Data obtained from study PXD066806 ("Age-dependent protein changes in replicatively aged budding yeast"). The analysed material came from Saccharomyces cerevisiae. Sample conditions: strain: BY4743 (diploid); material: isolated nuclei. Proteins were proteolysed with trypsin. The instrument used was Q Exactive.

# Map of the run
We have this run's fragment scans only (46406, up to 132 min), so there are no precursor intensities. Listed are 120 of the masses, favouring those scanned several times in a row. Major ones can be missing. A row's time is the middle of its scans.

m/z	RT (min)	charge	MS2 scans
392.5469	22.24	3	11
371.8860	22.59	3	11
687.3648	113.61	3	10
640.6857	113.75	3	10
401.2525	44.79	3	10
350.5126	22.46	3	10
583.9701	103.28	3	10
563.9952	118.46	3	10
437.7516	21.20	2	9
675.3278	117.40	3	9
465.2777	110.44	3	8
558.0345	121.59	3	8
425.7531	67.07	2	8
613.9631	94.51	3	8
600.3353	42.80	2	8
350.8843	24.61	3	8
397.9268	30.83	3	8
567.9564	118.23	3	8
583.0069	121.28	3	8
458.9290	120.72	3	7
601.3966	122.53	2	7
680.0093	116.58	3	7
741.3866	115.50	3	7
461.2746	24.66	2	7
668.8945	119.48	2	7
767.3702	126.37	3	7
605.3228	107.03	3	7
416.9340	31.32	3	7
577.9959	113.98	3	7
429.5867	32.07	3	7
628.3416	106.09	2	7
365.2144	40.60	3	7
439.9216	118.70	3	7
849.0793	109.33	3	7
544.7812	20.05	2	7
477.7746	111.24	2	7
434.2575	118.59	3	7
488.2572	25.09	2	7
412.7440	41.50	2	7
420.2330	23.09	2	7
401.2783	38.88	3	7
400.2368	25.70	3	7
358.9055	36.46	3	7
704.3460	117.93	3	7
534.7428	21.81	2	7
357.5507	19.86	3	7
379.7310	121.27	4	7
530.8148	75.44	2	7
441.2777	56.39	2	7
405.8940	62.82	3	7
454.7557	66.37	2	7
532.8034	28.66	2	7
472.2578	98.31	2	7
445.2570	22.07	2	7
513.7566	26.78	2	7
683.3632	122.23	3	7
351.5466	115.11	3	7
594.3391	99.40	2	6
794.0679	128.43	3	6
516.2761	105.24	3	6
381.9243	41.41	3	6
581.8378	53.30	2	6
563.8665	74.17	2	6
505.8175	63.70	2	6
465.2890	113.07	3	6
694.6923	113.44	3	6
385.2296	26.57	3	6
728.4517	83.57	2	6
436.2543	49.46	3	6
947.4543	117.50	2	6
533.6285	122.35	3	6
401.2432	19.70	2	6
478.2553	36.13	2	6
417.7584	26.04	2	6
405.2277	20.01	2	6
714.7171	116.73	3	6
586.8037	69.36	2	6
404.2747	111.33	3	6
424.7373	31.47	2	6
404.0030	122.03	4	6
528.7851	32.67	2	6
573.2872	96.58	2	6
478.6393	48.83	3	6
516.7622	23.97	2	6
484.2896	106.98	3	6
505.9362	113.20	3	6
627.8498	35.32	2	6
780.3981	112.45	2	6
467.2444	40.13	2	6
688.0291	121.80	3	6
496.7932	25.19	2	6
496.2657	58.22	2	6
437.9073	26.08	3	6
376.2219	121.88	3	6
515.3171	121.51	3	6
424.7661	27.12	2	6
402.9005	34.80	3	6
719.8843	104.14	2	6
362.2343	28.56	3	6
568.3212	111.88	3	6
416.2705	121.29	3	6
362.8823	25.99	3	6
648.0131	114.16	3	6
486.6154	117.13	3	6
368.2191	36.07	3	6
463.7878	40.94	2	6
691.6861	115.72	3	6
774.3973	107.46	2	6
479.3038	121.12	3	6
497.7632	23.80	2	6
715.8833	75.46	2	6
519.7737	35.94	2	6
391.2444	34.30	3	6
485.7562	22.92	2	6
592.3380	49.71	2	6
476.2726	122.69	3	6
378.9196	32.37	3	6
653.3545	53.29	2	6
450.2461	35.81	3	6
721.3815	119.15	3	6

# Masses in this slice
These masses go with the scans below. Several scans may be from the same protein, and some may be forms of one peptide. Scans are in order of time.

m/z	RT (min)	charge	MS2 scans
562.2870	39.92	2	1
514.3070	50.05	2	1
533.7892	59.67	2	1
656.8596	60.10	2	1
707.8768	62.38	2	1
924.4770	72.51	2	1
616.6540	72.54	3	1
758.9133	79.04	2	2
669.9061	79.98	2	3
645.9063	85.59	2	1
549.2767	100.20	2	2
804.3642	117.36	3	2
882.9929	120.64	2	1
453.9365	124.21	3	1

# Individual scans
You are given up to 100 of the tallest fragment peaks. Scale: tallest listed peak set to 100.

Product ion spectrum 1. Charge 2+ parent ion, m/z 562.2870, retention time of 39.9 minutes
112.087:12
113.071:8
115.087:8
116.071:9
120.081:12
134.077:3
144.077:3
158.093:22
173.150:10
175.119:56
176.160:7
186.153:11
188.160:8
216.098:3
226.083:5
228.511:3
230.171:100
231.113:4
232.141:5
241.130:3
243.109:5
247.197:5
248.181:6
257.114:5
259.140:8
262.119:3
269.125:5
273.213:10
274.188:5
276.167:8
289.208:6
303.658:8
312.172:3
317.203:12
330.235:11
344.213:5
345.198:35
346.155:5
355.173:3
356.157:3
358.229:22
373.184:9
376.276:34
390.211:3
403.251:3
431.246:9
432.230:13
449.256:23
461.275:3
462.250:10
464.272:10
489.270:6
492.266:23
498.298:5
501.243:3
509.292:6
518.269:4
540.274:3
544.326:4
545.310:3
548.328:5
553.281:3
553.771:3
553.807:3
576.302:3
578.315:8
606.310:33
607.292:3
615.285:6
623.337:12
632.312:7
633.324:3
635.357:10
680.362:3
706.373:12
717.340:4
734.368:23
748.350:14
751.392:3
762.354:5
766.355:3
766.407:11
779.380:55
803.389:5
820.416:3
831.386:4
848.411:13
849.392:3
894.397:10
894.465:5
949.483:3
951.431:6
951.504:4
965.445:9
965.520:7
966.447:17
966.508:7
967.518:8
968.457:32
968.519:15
Peaks accounted for:
y_1: 175.119
y_2: 276.167
y_3: 390.211
y_4: 518.269
y_5: 632.312
y_6: 779.380
b_1: 345.198
b_2: 492.266
b_3: 606.310
b_4: 734.368
b_5: 848.411
y_1-NH3: 158.093
y_2-NH3: 259.140
y_3-NH3: 373.184
y_4-NH3: 501.243
y_5-NH3: 615.285
y_6-NH3: 762.354
b_4-NH3: 717.340
b_5-NH3: 831.386
a_1: 317.203
a_2: 464.272
a_3: 578.315
a_4: 706.373
a_5: 820.416
prec-H2O(2+): 553.281
prec-NH3(2+): 553.771
immonium R-NH3: 112.087
immonium F: 120.081
cleaved tag: 230.171
Ranked matches:
* (tmt)-DFNQNTR (prob. 99%)
From: 5'-3' exoribonuclease 1 (XRN1, P22147)

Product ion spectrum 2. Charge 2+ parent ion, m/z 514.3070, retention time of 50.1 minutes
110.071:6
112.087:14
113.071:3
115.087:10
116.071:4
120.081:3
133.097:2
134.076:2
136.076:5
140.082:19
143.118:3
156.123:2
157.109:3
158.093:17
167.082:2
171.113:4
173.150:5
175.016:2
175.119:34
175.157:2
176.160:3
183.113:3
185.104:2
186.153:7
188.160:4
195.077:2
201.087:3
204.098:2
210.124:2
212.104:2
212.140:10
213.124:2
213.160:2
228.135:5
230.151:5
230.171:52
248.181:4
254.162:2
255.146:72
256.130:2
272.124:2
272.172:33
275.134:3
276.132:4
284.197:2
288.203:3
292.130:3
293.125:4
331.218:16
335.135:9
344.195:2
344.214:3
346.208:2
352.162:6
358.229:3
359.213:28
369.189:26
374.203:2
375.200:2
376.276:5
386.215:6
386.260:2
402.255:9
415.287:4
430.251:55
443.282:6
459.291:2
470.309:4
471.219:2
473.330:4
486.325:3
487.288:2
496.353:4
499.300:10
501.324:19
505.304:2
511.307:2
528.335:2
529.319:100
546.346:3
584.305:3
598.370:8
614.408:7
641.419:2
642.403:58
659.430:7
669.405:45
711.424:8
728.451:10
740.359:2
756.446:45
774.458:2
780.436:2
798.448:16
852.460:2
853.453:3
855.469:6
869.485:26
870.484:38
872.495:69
Peaks accounted for:
y_1: 175.119
y_2: 272.172
y_3: 386.215
y_4: 499.300
y_5: 598.370
y_6: 669.405
b_1: 359.213
b_2: 430.251
b_3: 529.319
b_4: 642.403
b_5: 756.446
y_1-H2O: 157.109
y_1-NH3: 158.093
y_2-H2O: 254.162
y_2-NH3: 255.146
y_3-NH3: 369.189
b_3-H2O: 511.307
a_1: 331.218
a_2: 402.255
a_3: 501.324
a_4: 614.408
a_5: 728.451
prec-H2O(2+): 505.304
internal AV-CO: 143.118
internal AV: 171.113
internal NP: 212.104
internal VL: 213.160
internal LN: 228.135
internal AVL: 284.197
immonium R-NH3: 112.087
cleaved tag: 230.171
Ranked matches:
* (tmt)-EAVLNPR (prob. 98%)
From: 5'-3' exoribonuclease 1 (XRN1, P22147)

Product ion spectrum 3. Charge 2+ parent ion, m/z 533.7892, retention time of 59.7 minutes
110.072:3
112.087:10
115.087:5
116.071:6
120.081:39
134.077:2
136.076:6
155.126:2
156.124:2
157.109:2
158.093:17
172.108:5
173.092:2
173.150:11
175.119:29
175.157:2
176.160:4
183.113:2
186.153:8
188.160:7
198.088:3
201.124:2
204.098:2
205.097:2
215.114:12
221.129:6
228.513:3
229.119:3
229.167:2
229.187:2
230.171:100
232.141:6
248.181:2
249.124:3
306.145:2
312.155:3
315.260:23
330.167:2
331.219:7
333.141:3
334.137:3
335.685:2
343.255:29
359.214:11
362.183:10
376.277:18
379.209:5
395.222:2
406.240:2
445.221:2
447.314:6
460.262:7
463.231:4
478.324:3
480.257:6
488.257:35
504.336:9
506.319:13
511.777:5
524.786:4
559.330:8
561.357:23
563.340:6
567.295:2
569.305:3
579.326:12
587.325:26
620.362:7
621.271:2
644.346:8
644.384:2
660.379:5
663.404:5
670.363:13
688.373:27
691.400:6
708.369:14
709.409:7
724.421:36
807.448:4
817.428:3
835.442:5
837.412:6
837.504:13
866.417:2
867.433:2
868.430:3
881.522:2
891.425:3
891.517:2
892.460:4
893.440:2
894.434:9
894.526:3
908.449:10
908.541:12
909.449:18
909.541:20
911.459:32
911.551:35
Peaks accounted for:
y_1: 175.119
y_2: 232.141
y_3: 379.209
y_4: 480.257
y_5: 579.326
y_6: 708.369
b_1: 359.214
b_2: 488.257
b_3: 587.325
b_4: 688.373
b_5: 835.442
b_6: 892.460
y_1-H2O: 157.109
y_1-NH3: 158.093
y_2-NH3: 215.114
y_3-NH3: 362.183
y_4-NH3: 463.231
b_4-H2O: 670.363
b_5-H2O: 817.428
a_1: 331.219
a_2: 460.262
a_3: 559.330
a_4: 660.379
a_5: 807.448
prec-H2O(2+): 524.786
internal TFG: 306.145
internal EVT-H2O: 312.155
internal EVT: 330.167
immonium R-NH3: 112.087
immonium F: 120.081
cleaved tag: 230.171
Ranked matches:
* (tmt)-EEVTFGR (prob. 99%)
From: 5'-3' exoribonuclease 1 (XRN1, P22147)

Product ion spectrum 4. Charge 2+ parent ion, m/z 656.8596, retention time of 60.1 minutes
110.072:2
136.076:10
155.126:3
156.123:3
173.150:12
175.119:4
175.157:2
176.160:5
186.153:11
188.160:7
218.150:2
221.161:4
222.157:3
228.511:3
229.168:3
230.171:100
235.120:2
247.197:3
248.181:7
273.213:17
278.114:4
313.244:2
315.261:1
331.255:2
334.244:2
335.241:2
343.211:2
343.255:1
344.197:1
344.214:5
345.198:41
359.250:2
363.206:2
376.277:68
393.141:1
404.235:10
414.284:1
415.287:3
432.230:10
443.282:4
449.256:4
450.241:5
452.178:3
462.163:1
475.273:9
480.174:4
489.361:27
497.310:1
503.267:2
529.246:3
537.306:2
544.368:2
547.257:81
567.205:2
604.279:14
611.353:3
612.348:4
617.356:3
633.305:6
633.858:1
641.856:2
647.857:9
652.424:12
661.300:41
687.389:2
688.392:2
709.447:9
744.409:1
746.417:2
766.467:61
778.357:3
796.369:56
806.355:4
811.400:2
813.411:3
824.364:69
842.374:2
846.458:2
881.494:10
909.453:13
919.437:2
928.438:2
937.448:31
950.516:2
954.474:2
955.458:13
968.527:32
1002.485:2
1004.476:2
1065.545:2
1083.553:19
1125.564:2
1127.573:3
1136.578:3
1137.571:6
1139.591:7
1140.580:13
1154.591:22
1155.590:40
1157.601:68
Peaks accounted for:
y_1: 376.277
y_2: 489.361
y_3: 652.424
y_4: 709.447
y_5: 766.467
y_6: 881.494
y_7: 968.527
b_1: 345.198
b_2: 432.230
b_3: 547.257
b_4: 604.279
b_5: 661.300
b_6: 824.364
b_7: 937.448
y_1-NH3: 359.250
y_7-H2O: 950.516
b_3-H2O: 529.246
b_6-H2O: 806.355
b_7-H2O: 919.437
a_2: 404.235
a_5: 633.305
a_6: 796.369
a_7: 909.453
prec-H2O(2+): 647.857
internal GGY: 278.114
internal DGGY: 393.141
immonium Y: 136.076
cleaved tag: 230.171
Ranked matches:
* (tmt)-DSDGGYIK(tmt) (prob. 99%)
From: 5'-3' exoribonuclease 1 (XRN1, P22147)

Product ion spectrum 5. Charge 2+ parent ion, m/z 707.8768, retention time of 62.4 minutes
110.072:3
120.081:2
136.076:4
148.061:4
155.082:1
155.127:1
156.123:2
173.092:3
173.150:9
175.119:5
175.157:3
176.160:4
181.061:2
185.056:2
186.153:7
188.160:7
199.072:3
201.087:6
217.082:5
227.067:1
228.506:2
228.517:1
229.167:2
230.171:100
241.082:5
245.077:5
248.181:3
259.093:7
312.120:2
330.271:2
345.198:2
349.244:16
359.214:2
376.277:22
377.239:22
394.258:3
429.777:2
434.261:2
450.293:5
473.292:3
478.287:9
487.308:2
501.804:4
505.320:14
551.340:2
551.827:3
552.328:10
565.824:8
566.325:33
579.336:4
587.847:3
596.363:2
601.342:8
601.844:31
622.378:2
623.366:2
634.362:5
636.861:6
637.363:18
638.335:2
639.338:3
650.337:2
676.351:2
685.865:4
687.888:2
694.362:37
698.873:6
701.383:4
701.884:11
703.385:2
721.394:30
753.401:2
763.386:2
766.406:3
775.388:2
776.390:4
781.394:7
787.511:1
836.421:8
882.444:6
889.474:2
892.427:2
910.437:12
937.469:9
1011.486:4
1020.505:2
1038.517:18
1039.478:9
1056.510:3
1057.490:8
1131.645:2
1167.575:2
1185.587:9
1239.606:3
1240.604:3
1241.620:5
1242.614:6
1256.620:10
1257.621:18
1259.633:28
Peaks accounted for:
y_1: 376.277
y_2: 505.320
y_3: 634.362
y_4: 721.394
y_5: 836.421
y_6: 937.469
y_7: 1038.517
b_1: 377.239
b_2: 478.287
b_3: 579.336
b_4: 694.362
b_5: 781.394
b_6: 910.437
b_7: 1039.478
y_2-H2O: 487.308
y_4-H2O: 703.385
y_7-H2O: 1020.505
b_4-H2O: 676.351
b_5-H2O: 763.386
b_6-H2O: 892.427
a_1: 349.244
a_2: 450.293
a_3: 551.340
a_5: 753.401
a_6: 882.444
a_7: 1011.486
prec-H2O(2+): 698.873
immonium F: 120.081
cleaved tag: 230.171
Ranked matches:
* (tmt)-FTTDSEEK(tmt) (prob. 99%)
From: 5'-3' exoribonuclease 1 (XRN1, P22147)

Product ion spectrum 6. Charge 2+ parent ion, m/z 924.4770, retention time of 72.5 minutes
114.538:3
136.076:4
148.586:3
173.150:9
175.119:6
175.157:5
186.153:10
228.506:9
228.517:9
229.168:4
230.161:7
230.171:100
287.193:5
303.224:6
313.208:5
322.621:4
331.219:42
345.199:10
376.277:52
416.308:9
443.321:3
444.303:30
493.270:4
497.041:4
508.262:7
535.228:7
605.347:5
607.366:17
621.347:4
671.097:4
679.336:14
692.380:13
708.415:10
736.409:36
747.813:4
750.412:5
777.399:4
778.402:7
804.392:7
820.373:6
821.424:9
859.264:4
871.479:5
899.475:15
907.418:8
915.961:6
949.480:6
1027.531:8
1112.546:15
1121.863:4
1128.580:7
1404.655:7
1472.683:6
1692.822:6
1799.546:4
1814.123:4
Peaks accounted for:
y_1: 376.277
y_3: 605.347
y_4: 692.380
y_5: 821.424
y_6: 949.480
y_7: 1112.546
y_9: 1404.655
b_1: 331.219
b_2: 444.303
b_3: 607.366
b_4: 736.409
b_5: 899.475
b_6: 1027.531
b_10: 1472.683
y_5-NH3: 804.392
a_1: 303.224
a_2: 416.308
a_4: 708.415
a_5: 871.479
prec-NH3(2+): 915.961
immonium Y: 136.076
cleaved tag: 230.171
Ranked matches:
* (tmt)-TIYEYQESNDK(tmt) (prob. 99%)
From: 5'-3' exoribonuclease 1 (XRN1, P22147)

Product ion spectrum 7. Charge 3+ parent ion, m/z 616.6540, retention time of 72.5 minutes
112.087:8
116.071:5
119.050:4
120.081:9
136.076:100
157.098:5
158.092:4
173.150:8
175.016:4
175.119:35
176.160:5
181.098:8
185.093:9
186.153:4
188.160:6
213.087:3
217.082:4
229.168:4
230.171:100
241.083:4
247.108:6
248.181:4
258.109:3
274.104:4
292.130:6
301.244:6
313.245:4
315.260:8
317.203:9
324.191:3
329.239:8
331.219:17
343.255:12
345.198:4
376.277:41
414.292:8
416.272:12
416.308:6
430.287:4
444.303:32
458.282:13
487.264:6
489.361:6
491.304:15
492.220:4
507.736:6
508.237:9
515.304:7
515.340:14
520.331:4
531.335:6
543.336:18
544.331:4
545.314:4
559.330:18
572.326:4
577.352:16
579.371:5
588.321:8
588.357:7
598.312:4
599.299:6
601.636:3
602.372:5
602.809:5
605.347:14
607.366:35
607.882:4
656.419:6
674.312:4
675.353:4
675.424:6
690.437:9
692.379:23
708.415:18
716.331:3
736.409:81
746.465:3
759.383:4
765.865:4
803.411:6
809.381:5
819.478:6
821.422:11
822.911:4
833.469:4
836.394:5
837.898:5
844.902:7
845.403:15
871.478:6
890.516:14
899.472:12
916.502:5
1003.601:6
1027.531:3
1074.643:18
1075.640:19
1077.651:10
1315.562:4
Same neutral mass as scan 6, in a different charge state and at about the same time. Recurring here: that scan's b_3, b_4, b_5, b_6, y_1, y_3, y_4 and y_5.
Peaks accounted for:
y_1: 376.277
y_2: 491.304
y_3: 605.347
y_4: 692.379
y_5: 821.422
b_1: 331.219
b_2: 444.303
b_3: 607.366
b_4: 736.409
b_5: 899.472
b_6: 1027.531
y_3-NH3: 588.321
y_4-NH3: 675.353
y_5-H2O: 803.411
a_2: 416.308
a_3: 579.371
a_4: 708.415
a_5: 871.478
immonium Y: 136.076
cleaved tag: 230.171
Ranked matches:
* (tmt)-TIYEYQESNDK(tmt) (prob. 99%)
From: 5'-3' exoribonuclease 1 (XRN1, P22147)

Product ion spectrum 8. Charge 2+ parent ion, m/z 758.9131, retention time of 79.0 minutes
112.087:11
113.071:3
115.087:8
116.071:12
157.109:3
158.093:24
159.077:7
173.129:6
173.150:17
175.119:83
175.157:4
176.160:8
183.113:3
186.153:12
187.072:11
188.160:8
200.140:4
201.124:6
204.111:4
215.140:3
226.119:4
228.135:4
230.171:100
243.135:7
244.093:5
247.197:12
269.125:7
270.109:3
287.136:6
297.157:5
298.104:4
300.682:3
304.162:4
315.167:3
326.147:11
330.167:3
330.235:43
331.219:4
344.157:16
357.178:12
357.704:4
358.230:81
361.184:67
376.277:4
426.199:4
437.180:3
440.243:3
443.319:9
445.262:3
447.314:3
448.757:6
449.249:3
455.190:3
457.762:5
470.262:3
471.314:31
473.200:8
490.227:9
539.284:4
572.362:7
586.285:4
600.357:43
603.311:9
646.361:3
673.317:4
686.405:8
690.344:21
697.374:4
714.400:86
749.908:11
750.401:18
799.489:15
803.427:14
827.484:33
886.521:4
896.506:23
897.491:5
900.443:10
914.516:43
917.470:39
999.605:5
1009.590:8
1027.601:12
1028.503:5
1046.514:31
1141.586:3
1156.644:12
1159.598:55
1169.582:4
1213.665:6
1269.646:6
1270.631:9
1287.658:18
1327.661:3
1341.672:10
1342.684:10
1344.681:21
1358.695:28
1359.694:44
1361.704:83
Peaks accounted for:
y_1: 175.119
y_2: 304.162
y_3: 361.184
y_4: 490.227
y_5: 603.311
y_6: 690.344
y_7: 803.427
y_8: 917.470
y_9: 1046.514
y_10: 1159.598
b_1: 358.230
b_2: 471.314
b_3: 600.357
b_4: 714.400
b_5: 827.484
b_6: 914.516
b_7: 1027.601
b_8: 1156.644
b_9: 1213.665
y_1-H2O: 157.109
y_1-NH3: 158.093
y_2-NH3: 287.136
y_3-NH3: 344.157
y_4-NH3: 473.200
y_5-NH3: 586.285
y_6-NH3: 673.317
y_8-NH3: 900.443
y_9-H2O: 1028.503
y_10-H2O: 1141.586
b_4-NH3: 697.374
b_6-H2O: 896.506
b_6-NH3: 897.491
b_7-H2O: 1009.590
a_1: 330.235
a_2: 443.319
a_3: 572.362
a_4: 686.405
a_5: 799.489
a_6: 886.521
a_7: 999.605
prec-H2O(2+): 749.908
prec-NH3(2+): 750.401
internal EG-CO: 159.077
internal IS-CO: 173.129
internal IS-H2O: 183.113
internal EG: 187.072
internal NI-CO: 200.140
internal IS: 201.124
internal LE-CO: 215.140
internal NI: 228.135
internal LE: 243.135
internal EN: 244.093
internal NIS-H2O: 297.157
internal NIS: 315.167
internal SLE: 330.167
internal LEN: 357.178
internal LENI: 470.262
immonium R-NH3: 112.087
cleaved tag: 230.171
Ranked matches:
* (tmt)-QLENISLEGER (prob. 99%)
From: 5'-3' exoribonuclease 1 (XRN1, P22147)

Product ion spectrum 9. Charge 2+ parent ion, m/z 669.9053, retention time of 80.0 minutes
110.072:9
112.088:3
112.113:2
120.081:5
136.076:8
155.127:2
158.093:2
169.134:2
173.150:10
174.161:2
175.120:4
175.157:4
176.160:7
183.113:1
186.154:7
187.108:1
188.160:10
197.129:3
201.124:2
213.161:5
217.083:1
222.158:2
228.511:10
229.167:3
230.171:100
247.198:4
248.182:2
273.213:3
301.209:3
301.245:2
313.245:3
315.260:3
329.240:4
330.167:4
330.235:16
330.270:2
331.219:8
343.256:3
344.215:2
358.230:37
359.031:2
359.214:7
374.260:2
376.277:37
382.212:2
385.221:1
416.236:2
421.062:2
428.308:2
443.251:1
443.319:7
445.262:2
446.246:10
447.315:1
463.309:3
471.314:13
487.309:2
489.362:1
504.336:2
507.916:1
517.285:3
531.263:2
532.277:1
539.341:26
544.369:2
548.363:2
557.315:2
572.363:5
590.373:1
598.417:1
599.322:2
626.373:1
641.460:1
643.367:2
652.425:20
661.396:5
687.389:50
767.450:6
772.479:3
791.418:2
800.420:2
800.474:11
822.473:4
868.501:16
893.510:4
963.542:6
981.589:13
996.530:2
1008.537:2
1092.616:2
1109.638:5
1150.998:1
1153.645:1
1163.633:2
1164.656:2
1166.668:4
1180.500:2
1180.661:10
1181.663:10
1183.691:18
Peaks accounted for:
y_1: 376.277
y_2: 539.341
y_3: 652.425
y_4: 767.450
y_5: 868.501
y_6: 981.589
b_1: 358.230
b_2: 471.314
b_3: 572.363
b_4: 687.389
b_5: 800.474
b_6: 963.542
a_1: 330.235
a_2: 443.319
a_3: 544.369
a_5: 772.479
prec-NH3(2+): 661.396
internal TD: 217.083
internal ITD: 330.167
internal ITDI: 443.251
immonium Y: 136.076
cleaved tag: 230.171
Ranked matches:
* (tmt)-QITDIYK(tmt) (prob. 99%)
From: 5'-3' exoribonuclease 1 (XRN1, P22147)

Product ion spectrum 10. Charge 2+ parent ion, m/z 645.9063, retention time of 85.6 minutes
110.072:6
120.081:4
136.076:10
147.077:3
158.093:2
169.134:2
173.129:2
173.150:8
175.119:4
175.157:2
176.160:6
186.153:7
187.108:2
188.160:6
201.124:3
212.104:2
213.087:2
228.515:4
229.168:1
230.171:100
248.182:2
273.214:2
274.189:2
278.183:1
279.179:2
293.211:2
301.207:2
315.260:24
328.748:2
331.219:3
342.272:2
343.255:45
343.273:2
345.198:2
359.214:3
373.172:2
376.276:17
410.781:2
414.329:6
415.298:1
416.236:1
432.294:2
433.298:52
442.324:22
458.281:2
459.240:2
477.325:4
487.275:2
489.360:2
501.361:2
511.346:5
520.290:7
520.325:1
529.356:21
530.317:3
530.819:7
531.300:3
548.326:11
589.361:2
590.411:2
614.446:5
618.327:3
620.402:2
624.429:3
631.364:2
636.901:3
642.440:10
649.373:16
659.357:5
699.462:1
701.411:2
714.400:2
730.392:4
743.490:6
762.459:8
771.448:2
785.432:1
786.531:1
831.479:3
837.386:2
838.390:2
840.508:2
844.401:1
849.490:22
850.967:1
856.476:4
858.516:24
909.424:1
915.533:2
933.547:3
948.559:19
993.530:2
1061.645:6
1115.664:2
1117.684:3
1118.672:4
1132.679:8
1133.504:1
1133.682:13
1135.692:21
Peaks accounted for:
y_1: 376.276
y_2: 433.298
y_3: 548.326
y_4: 649.373
y_5: 762.459
y_6: 849.490
y_7: 948.559
b_1: 343.255
b_2: 442.324
b_3: 529.356
b_4: 642.440
b_5: 743.490
b_6: 858.516
b_7: 915.533
y_3-H2O: 530.317
y_3-NH3: 531.300
y_4-H2O: 631.364
y_6-H2O: 831.479
b_3-H2O: 511.346
b_4-H2O: 624.429
b_6-H2O: 840.508
a_1: 315.260
a_2: 414.329
a_3: 501.361
a_4: 614.446
prec-H2O(2+): 636.901
internal SL-CO: 173.129
internal VS: 187.108
internal SL: 201.124
cleaved tag: 230.171
Ranked matches:
* (tmt)-LVSLTDGK(tmt) (prob. 99%)
From: 5'-3' exoribonuclease 1 (XRN1, P22147)

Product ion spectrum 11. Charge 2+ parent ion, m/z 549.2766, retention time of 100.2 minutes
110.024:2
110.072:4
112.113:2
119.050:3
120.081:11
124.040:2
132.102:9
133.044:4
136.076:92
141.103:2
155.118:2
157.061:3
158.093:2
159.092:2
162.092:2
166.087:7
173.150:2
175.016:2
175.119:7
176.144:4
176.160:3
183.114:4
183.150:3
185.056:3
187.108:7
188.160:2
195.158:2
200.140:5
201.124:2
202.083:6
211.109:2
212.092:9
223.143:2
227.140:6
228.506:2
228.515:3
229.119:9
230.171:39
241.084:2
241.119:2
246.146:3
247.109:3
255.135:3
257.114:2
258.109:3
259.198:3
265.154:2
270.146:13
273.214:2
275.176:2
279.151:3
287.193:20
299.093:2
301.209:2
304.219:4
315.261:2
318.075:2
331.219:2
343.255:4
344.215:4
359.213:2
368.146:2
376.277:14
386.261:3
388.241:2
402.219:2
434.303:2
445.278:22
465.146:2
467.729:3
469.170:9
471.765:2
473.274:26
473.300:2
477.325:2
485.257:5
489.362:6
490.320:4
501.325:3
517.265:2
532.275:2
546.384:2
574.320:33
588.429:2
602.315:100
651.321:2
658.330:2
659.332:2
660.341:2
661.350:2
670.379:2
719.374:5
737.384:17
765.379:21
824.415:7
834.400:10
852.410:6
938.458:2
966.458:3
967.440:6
Peaks accounted for:
y_1: 132.102
y_2: 246.146
b_1: 287.193
b_2: 473.274
b_3: 602.315
b_4: 765.379
b_5: 852.410
b_6: 966.458
y_2-NH3: 229.119
b_5-H2O: 834.400
a_1: 259.198
a_2: 445.278
a_3: 574.320
a_4: 737.384
a_5: 824.415
a_6: 938.458
internal SN: 202.083
immonium Y: 136.076
immonium W: 159.092
cleaved tag: 230.171
Ranked matches:
* (tmt)-GWEYSNL (prob. 95%)
From: 5'-3' exoribonuclease 1 (XRN1, P22147)

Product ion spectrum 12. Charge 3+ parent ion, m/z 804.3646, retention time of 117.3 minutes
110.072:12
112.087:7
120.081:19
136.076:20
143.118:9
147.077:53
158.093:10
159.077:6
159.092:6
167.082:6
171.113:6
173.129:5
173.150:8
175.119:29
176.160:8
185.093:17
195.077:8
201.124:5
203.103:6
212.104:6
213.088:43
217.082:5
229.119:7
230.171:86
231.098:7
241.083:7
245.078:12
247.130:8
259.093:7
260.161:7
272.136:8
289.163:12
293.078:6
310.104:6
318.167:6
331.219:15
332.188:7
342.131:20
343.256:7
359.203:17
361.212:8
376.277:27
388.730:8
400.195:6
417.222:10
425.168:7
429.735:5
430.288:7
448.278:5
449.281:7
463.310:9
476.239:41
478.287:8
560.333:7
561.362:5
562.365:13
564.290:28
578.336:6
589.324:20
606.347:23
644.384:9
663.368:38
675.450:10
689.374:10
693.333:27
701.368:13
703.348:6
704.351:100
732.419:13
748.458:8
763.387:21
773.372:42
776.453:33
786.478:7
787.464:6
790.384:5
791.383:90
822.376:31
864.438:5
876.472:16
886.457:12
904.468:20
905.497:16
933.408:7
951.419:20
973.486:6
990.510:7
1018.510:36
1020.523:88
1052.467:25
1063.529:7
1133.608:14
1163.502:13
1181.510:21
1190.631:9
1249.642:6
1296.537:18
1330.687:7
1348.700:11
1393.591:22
Peaks accounted for:
y_1: 175.119
y_2: 289.163
y_3: 417.222
y_4: 564.290
y_5: 693.333
y_6: 822.376
y_7: 951.419
y_8: 1052.467
y_9: 1181.510
y_10: 1296.537
y_11: 1393.591
b_1: 361.212
b_2: 476.239
b_3: 589.324
b_4: 704.351
b_5: 791.383
b_6: 904.468
b_7: 1018.510
y_1-NH3: 158.093
y_2-NH3: 272.136
y_3-NH3: 400.195
y_7-H2O: 933.408
y_9-H2O: 1163.502
b_5-H2O: 773.372
b_6-H2O: 886.457
a_5: 763.387
a_6: 876.472
a_7: 990.510
internal SI-CO: 173.129
internal PD-CO: 185.093
internal SI: 201.124
internal ET-CO: 203.103
internal NP: 212.104
internal PD: 213.088
internal DE-CO: 217.082
internal DL: 229.119
internal ET: 231.098
internal EE-H2O: 241.083
internal DE: 245.078
internal EE: 259.093
internal PDE: 342.131
immonium R-NH3: 112.087
immonium F: 120.081
cleaved tag: 230.171
Ranked matches:
* (tmt)-MDLDSINPDETEEEFQNR (prob. 99%)
From: 5'-3' exoribonuclease 1 (XRN1, P22147)

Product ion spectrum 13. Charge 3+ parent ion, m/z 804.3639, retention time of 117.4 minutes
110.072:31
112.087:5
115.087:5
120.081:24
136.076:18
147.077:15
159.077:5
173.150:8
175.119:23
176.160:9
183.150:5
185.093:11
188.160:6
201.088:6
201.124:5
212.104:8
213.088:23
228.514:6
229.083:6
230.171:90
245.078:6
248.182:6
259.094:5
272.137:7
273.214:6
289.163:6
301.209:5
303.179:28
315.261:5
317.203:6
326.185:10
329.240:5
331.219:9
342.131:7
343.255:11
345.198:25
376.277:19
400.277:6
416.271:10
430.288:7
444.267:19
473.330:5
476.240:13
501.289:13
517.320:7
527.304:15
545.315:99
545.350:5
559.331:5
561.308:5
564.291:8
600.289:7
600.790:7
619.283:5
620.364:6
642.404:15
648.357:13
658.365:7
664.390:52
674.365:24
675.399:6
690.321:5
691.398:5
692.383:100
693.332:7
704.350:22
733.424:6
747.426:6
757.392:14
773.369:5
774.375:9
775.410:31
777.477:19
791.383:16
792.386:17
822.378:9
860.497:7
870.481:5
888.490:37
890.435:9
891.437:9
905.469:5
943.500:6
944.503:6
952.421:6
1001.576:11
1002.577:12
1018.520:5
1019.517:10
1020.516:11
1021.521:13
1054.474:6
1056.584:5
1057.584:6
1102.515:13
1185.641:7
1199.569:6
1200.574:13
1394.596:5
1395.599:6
Same precursor as scan 12 and at about the same time. The peaks in common include scan 12's b_4, b_5, b_7, y_1, y_2, y_4, y_5 and y_6.
Peaks accounted for:
y_1: 175.119
y_2: 289.163
y_4: 564.291
y_5: 693.332
y_6: 822.378
b_2: 476.240
b_4: 704.350
b_5: 791.383
b_7: 1018.520
y_2-NH3: 272.137
b_5-H2O: 773.369
immonium R-NH3: 112.087
immonium F: 120.081
cleaved tag: 230.171
Ranked matches:
* (tmt)-MDLDSINPDETEEEFQNR (prob. 90%)
From: 5'-3' exoribonuclease 1 (XRN1, P22147)

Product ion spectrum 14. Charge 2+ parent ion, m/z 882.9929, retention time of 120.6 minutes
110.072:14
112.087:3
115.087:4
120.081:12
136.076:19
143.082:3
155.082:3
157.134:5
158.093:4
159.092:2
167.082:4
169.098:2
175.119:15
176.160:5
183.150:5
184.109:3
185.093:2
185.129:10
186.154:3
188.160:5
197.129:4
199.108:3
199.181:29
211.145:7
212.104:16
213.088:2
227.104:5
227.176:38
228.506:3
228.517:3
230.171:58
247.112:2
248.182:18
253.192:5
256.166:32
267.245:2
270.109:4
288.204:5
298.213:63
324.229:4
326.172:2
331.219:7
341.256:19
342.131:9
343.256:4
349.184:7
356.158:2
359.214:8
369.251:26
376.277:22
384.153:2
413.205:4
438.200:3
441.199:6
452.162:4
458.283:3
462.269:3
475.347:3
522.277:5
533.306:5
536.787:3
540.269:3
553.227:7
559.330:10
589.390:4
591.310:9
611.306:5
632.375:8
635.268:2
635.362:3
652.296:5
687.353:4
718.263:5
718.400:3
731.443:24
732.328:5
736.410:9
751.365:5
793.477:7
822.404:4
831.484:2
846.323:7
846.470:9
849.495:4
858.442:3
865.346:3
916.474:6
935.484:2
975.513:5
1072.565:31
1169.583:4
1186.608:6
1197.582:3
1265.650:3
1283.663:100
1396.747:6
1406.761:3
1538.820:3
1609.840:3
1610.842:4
Peaks accounted for:
y_1: 175.119
y_2: 288.204
y_5: 591.310
y_8: 916.474
y_12: 1406.761
b_1: 359.214
b_2: 522.277
b_3: 635.362
b_4: 736.410
b_5: 849.495
y_1-NH3: 158.093
b_4-H2O: 718.400
b_5-H2O: 831.484
a_1: 331.219
immonium R-NH3: 112.087
immonium Y: 136.076
cleaved tag: 230.171
Ranked matches:
* (tmt)-EYITIPLDSSEIR (prob. 90%)
From: 5'-3' exoribonuclease 1 (XRN1, P22147)

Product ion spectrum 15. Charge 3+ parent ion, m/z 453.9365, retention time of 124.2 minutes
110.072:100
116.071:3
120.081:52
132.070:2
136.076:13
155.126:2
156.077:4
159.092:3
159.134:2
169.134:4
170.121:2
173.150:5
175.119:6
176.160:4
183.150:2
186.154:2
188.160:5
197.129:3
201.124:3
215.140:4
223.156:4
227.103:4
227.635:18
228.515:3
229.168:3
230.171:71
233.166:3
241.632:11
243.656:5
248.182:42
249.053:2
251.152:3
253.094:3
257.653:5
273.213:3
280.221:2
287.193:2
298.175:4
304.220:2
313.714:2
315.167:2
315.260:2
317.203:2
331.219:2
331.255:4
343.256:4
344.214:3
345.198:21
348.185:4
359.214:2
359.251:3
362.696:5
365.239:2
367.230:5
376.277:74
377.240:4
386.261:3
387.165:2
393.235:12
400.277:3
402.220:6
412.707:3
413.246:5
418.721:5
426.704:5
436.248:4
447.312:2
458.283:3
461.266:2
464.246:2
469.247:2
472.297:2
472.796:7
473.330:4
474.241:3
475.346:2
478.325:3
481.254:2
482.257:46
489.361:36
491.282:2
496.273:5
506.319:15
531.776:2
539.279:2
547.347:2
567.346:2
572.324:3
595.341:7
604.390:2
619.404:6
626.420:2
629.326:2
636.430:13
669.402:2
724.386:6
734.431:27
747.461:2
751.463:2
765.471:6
Peaks accounted for:
y_1: 376.277
y_2: 489.361
y_3: 636.430
y_4: 765.471
b_1: 345.198
b_2: 482.257
b_2(2+): 241.632
b_3: 595.341
b_3(2+): 298.175
b_4: 724.386
b_4(2+): 362.696
y_1-NH3: 359.251
y_3-NH3: 619.404
y_4-H2O: 747.461
b_2-H2O: 464.246
a_1: 317.203
a_3: 567.346
internal HL-CO: 223.156
internal HL: 251.152
immonium H: 110.072
immonium F: 120.081
cleaved tag: 230.171
Ranked matches:
* (tmt)-DHLEFLK(tmt) (prob. 95%)
From: 5'-3' exoribonuclease 1 (XRN1, P22147)

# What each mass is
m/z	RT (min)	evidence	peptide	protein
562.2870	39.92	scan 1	(tmt)-DFNQNTR	XRN1
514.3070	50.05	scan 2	(tmt)-EAVLNPR	XRN1
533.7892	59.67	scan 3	(tmt)-EEVTFGR	XRN1
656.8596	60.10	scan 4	(tmt)-DSDGGYIK(tmt)	XRN1
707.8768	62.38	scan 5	(tmt)-FTTDSEEK(tmt)	XRN1
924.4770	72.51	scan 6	(tmt)-TIYEYQESNDK(tmt)	XRN1
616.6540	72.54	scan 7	(tmt)-TIYEYQESNDK(tmt)	XRN1
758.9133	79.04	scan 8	(tmt)-QLENISLEGER	XRN1
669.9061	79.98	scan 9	(tmt)-QITDIYK(tmt)	XRN1
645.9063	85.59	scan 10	(tmt)-LVSLTDGK(tmt)	XRN1
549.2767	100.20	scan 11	(tmt)-GWEYSNL	XRN1
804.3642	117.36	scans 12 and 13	(tmt)-MDLDSINPDETEEEFQNR	XRN1
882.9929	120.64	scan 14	(tmt)-EYITIPLDSSEIR	XRN1
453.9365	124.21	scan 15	(tmt)-DHLEFLK(tmt)	XRN1

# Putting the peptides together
- Scans 1, 2, 3, 4, 5, 6, 7, 8, 9, 10, 11, 12, 13, 14 and 15: 13 peptides of 5'-3' exoribonuclease 1 (XRN1, P22147). These scans cover residues 193-199, 226-232, 363-373, 428-434, 457-474, 522-529, 709-721, 770-776, 806-824, 879-886, 1040-1046 and 1148-1154 of its 1528 residues.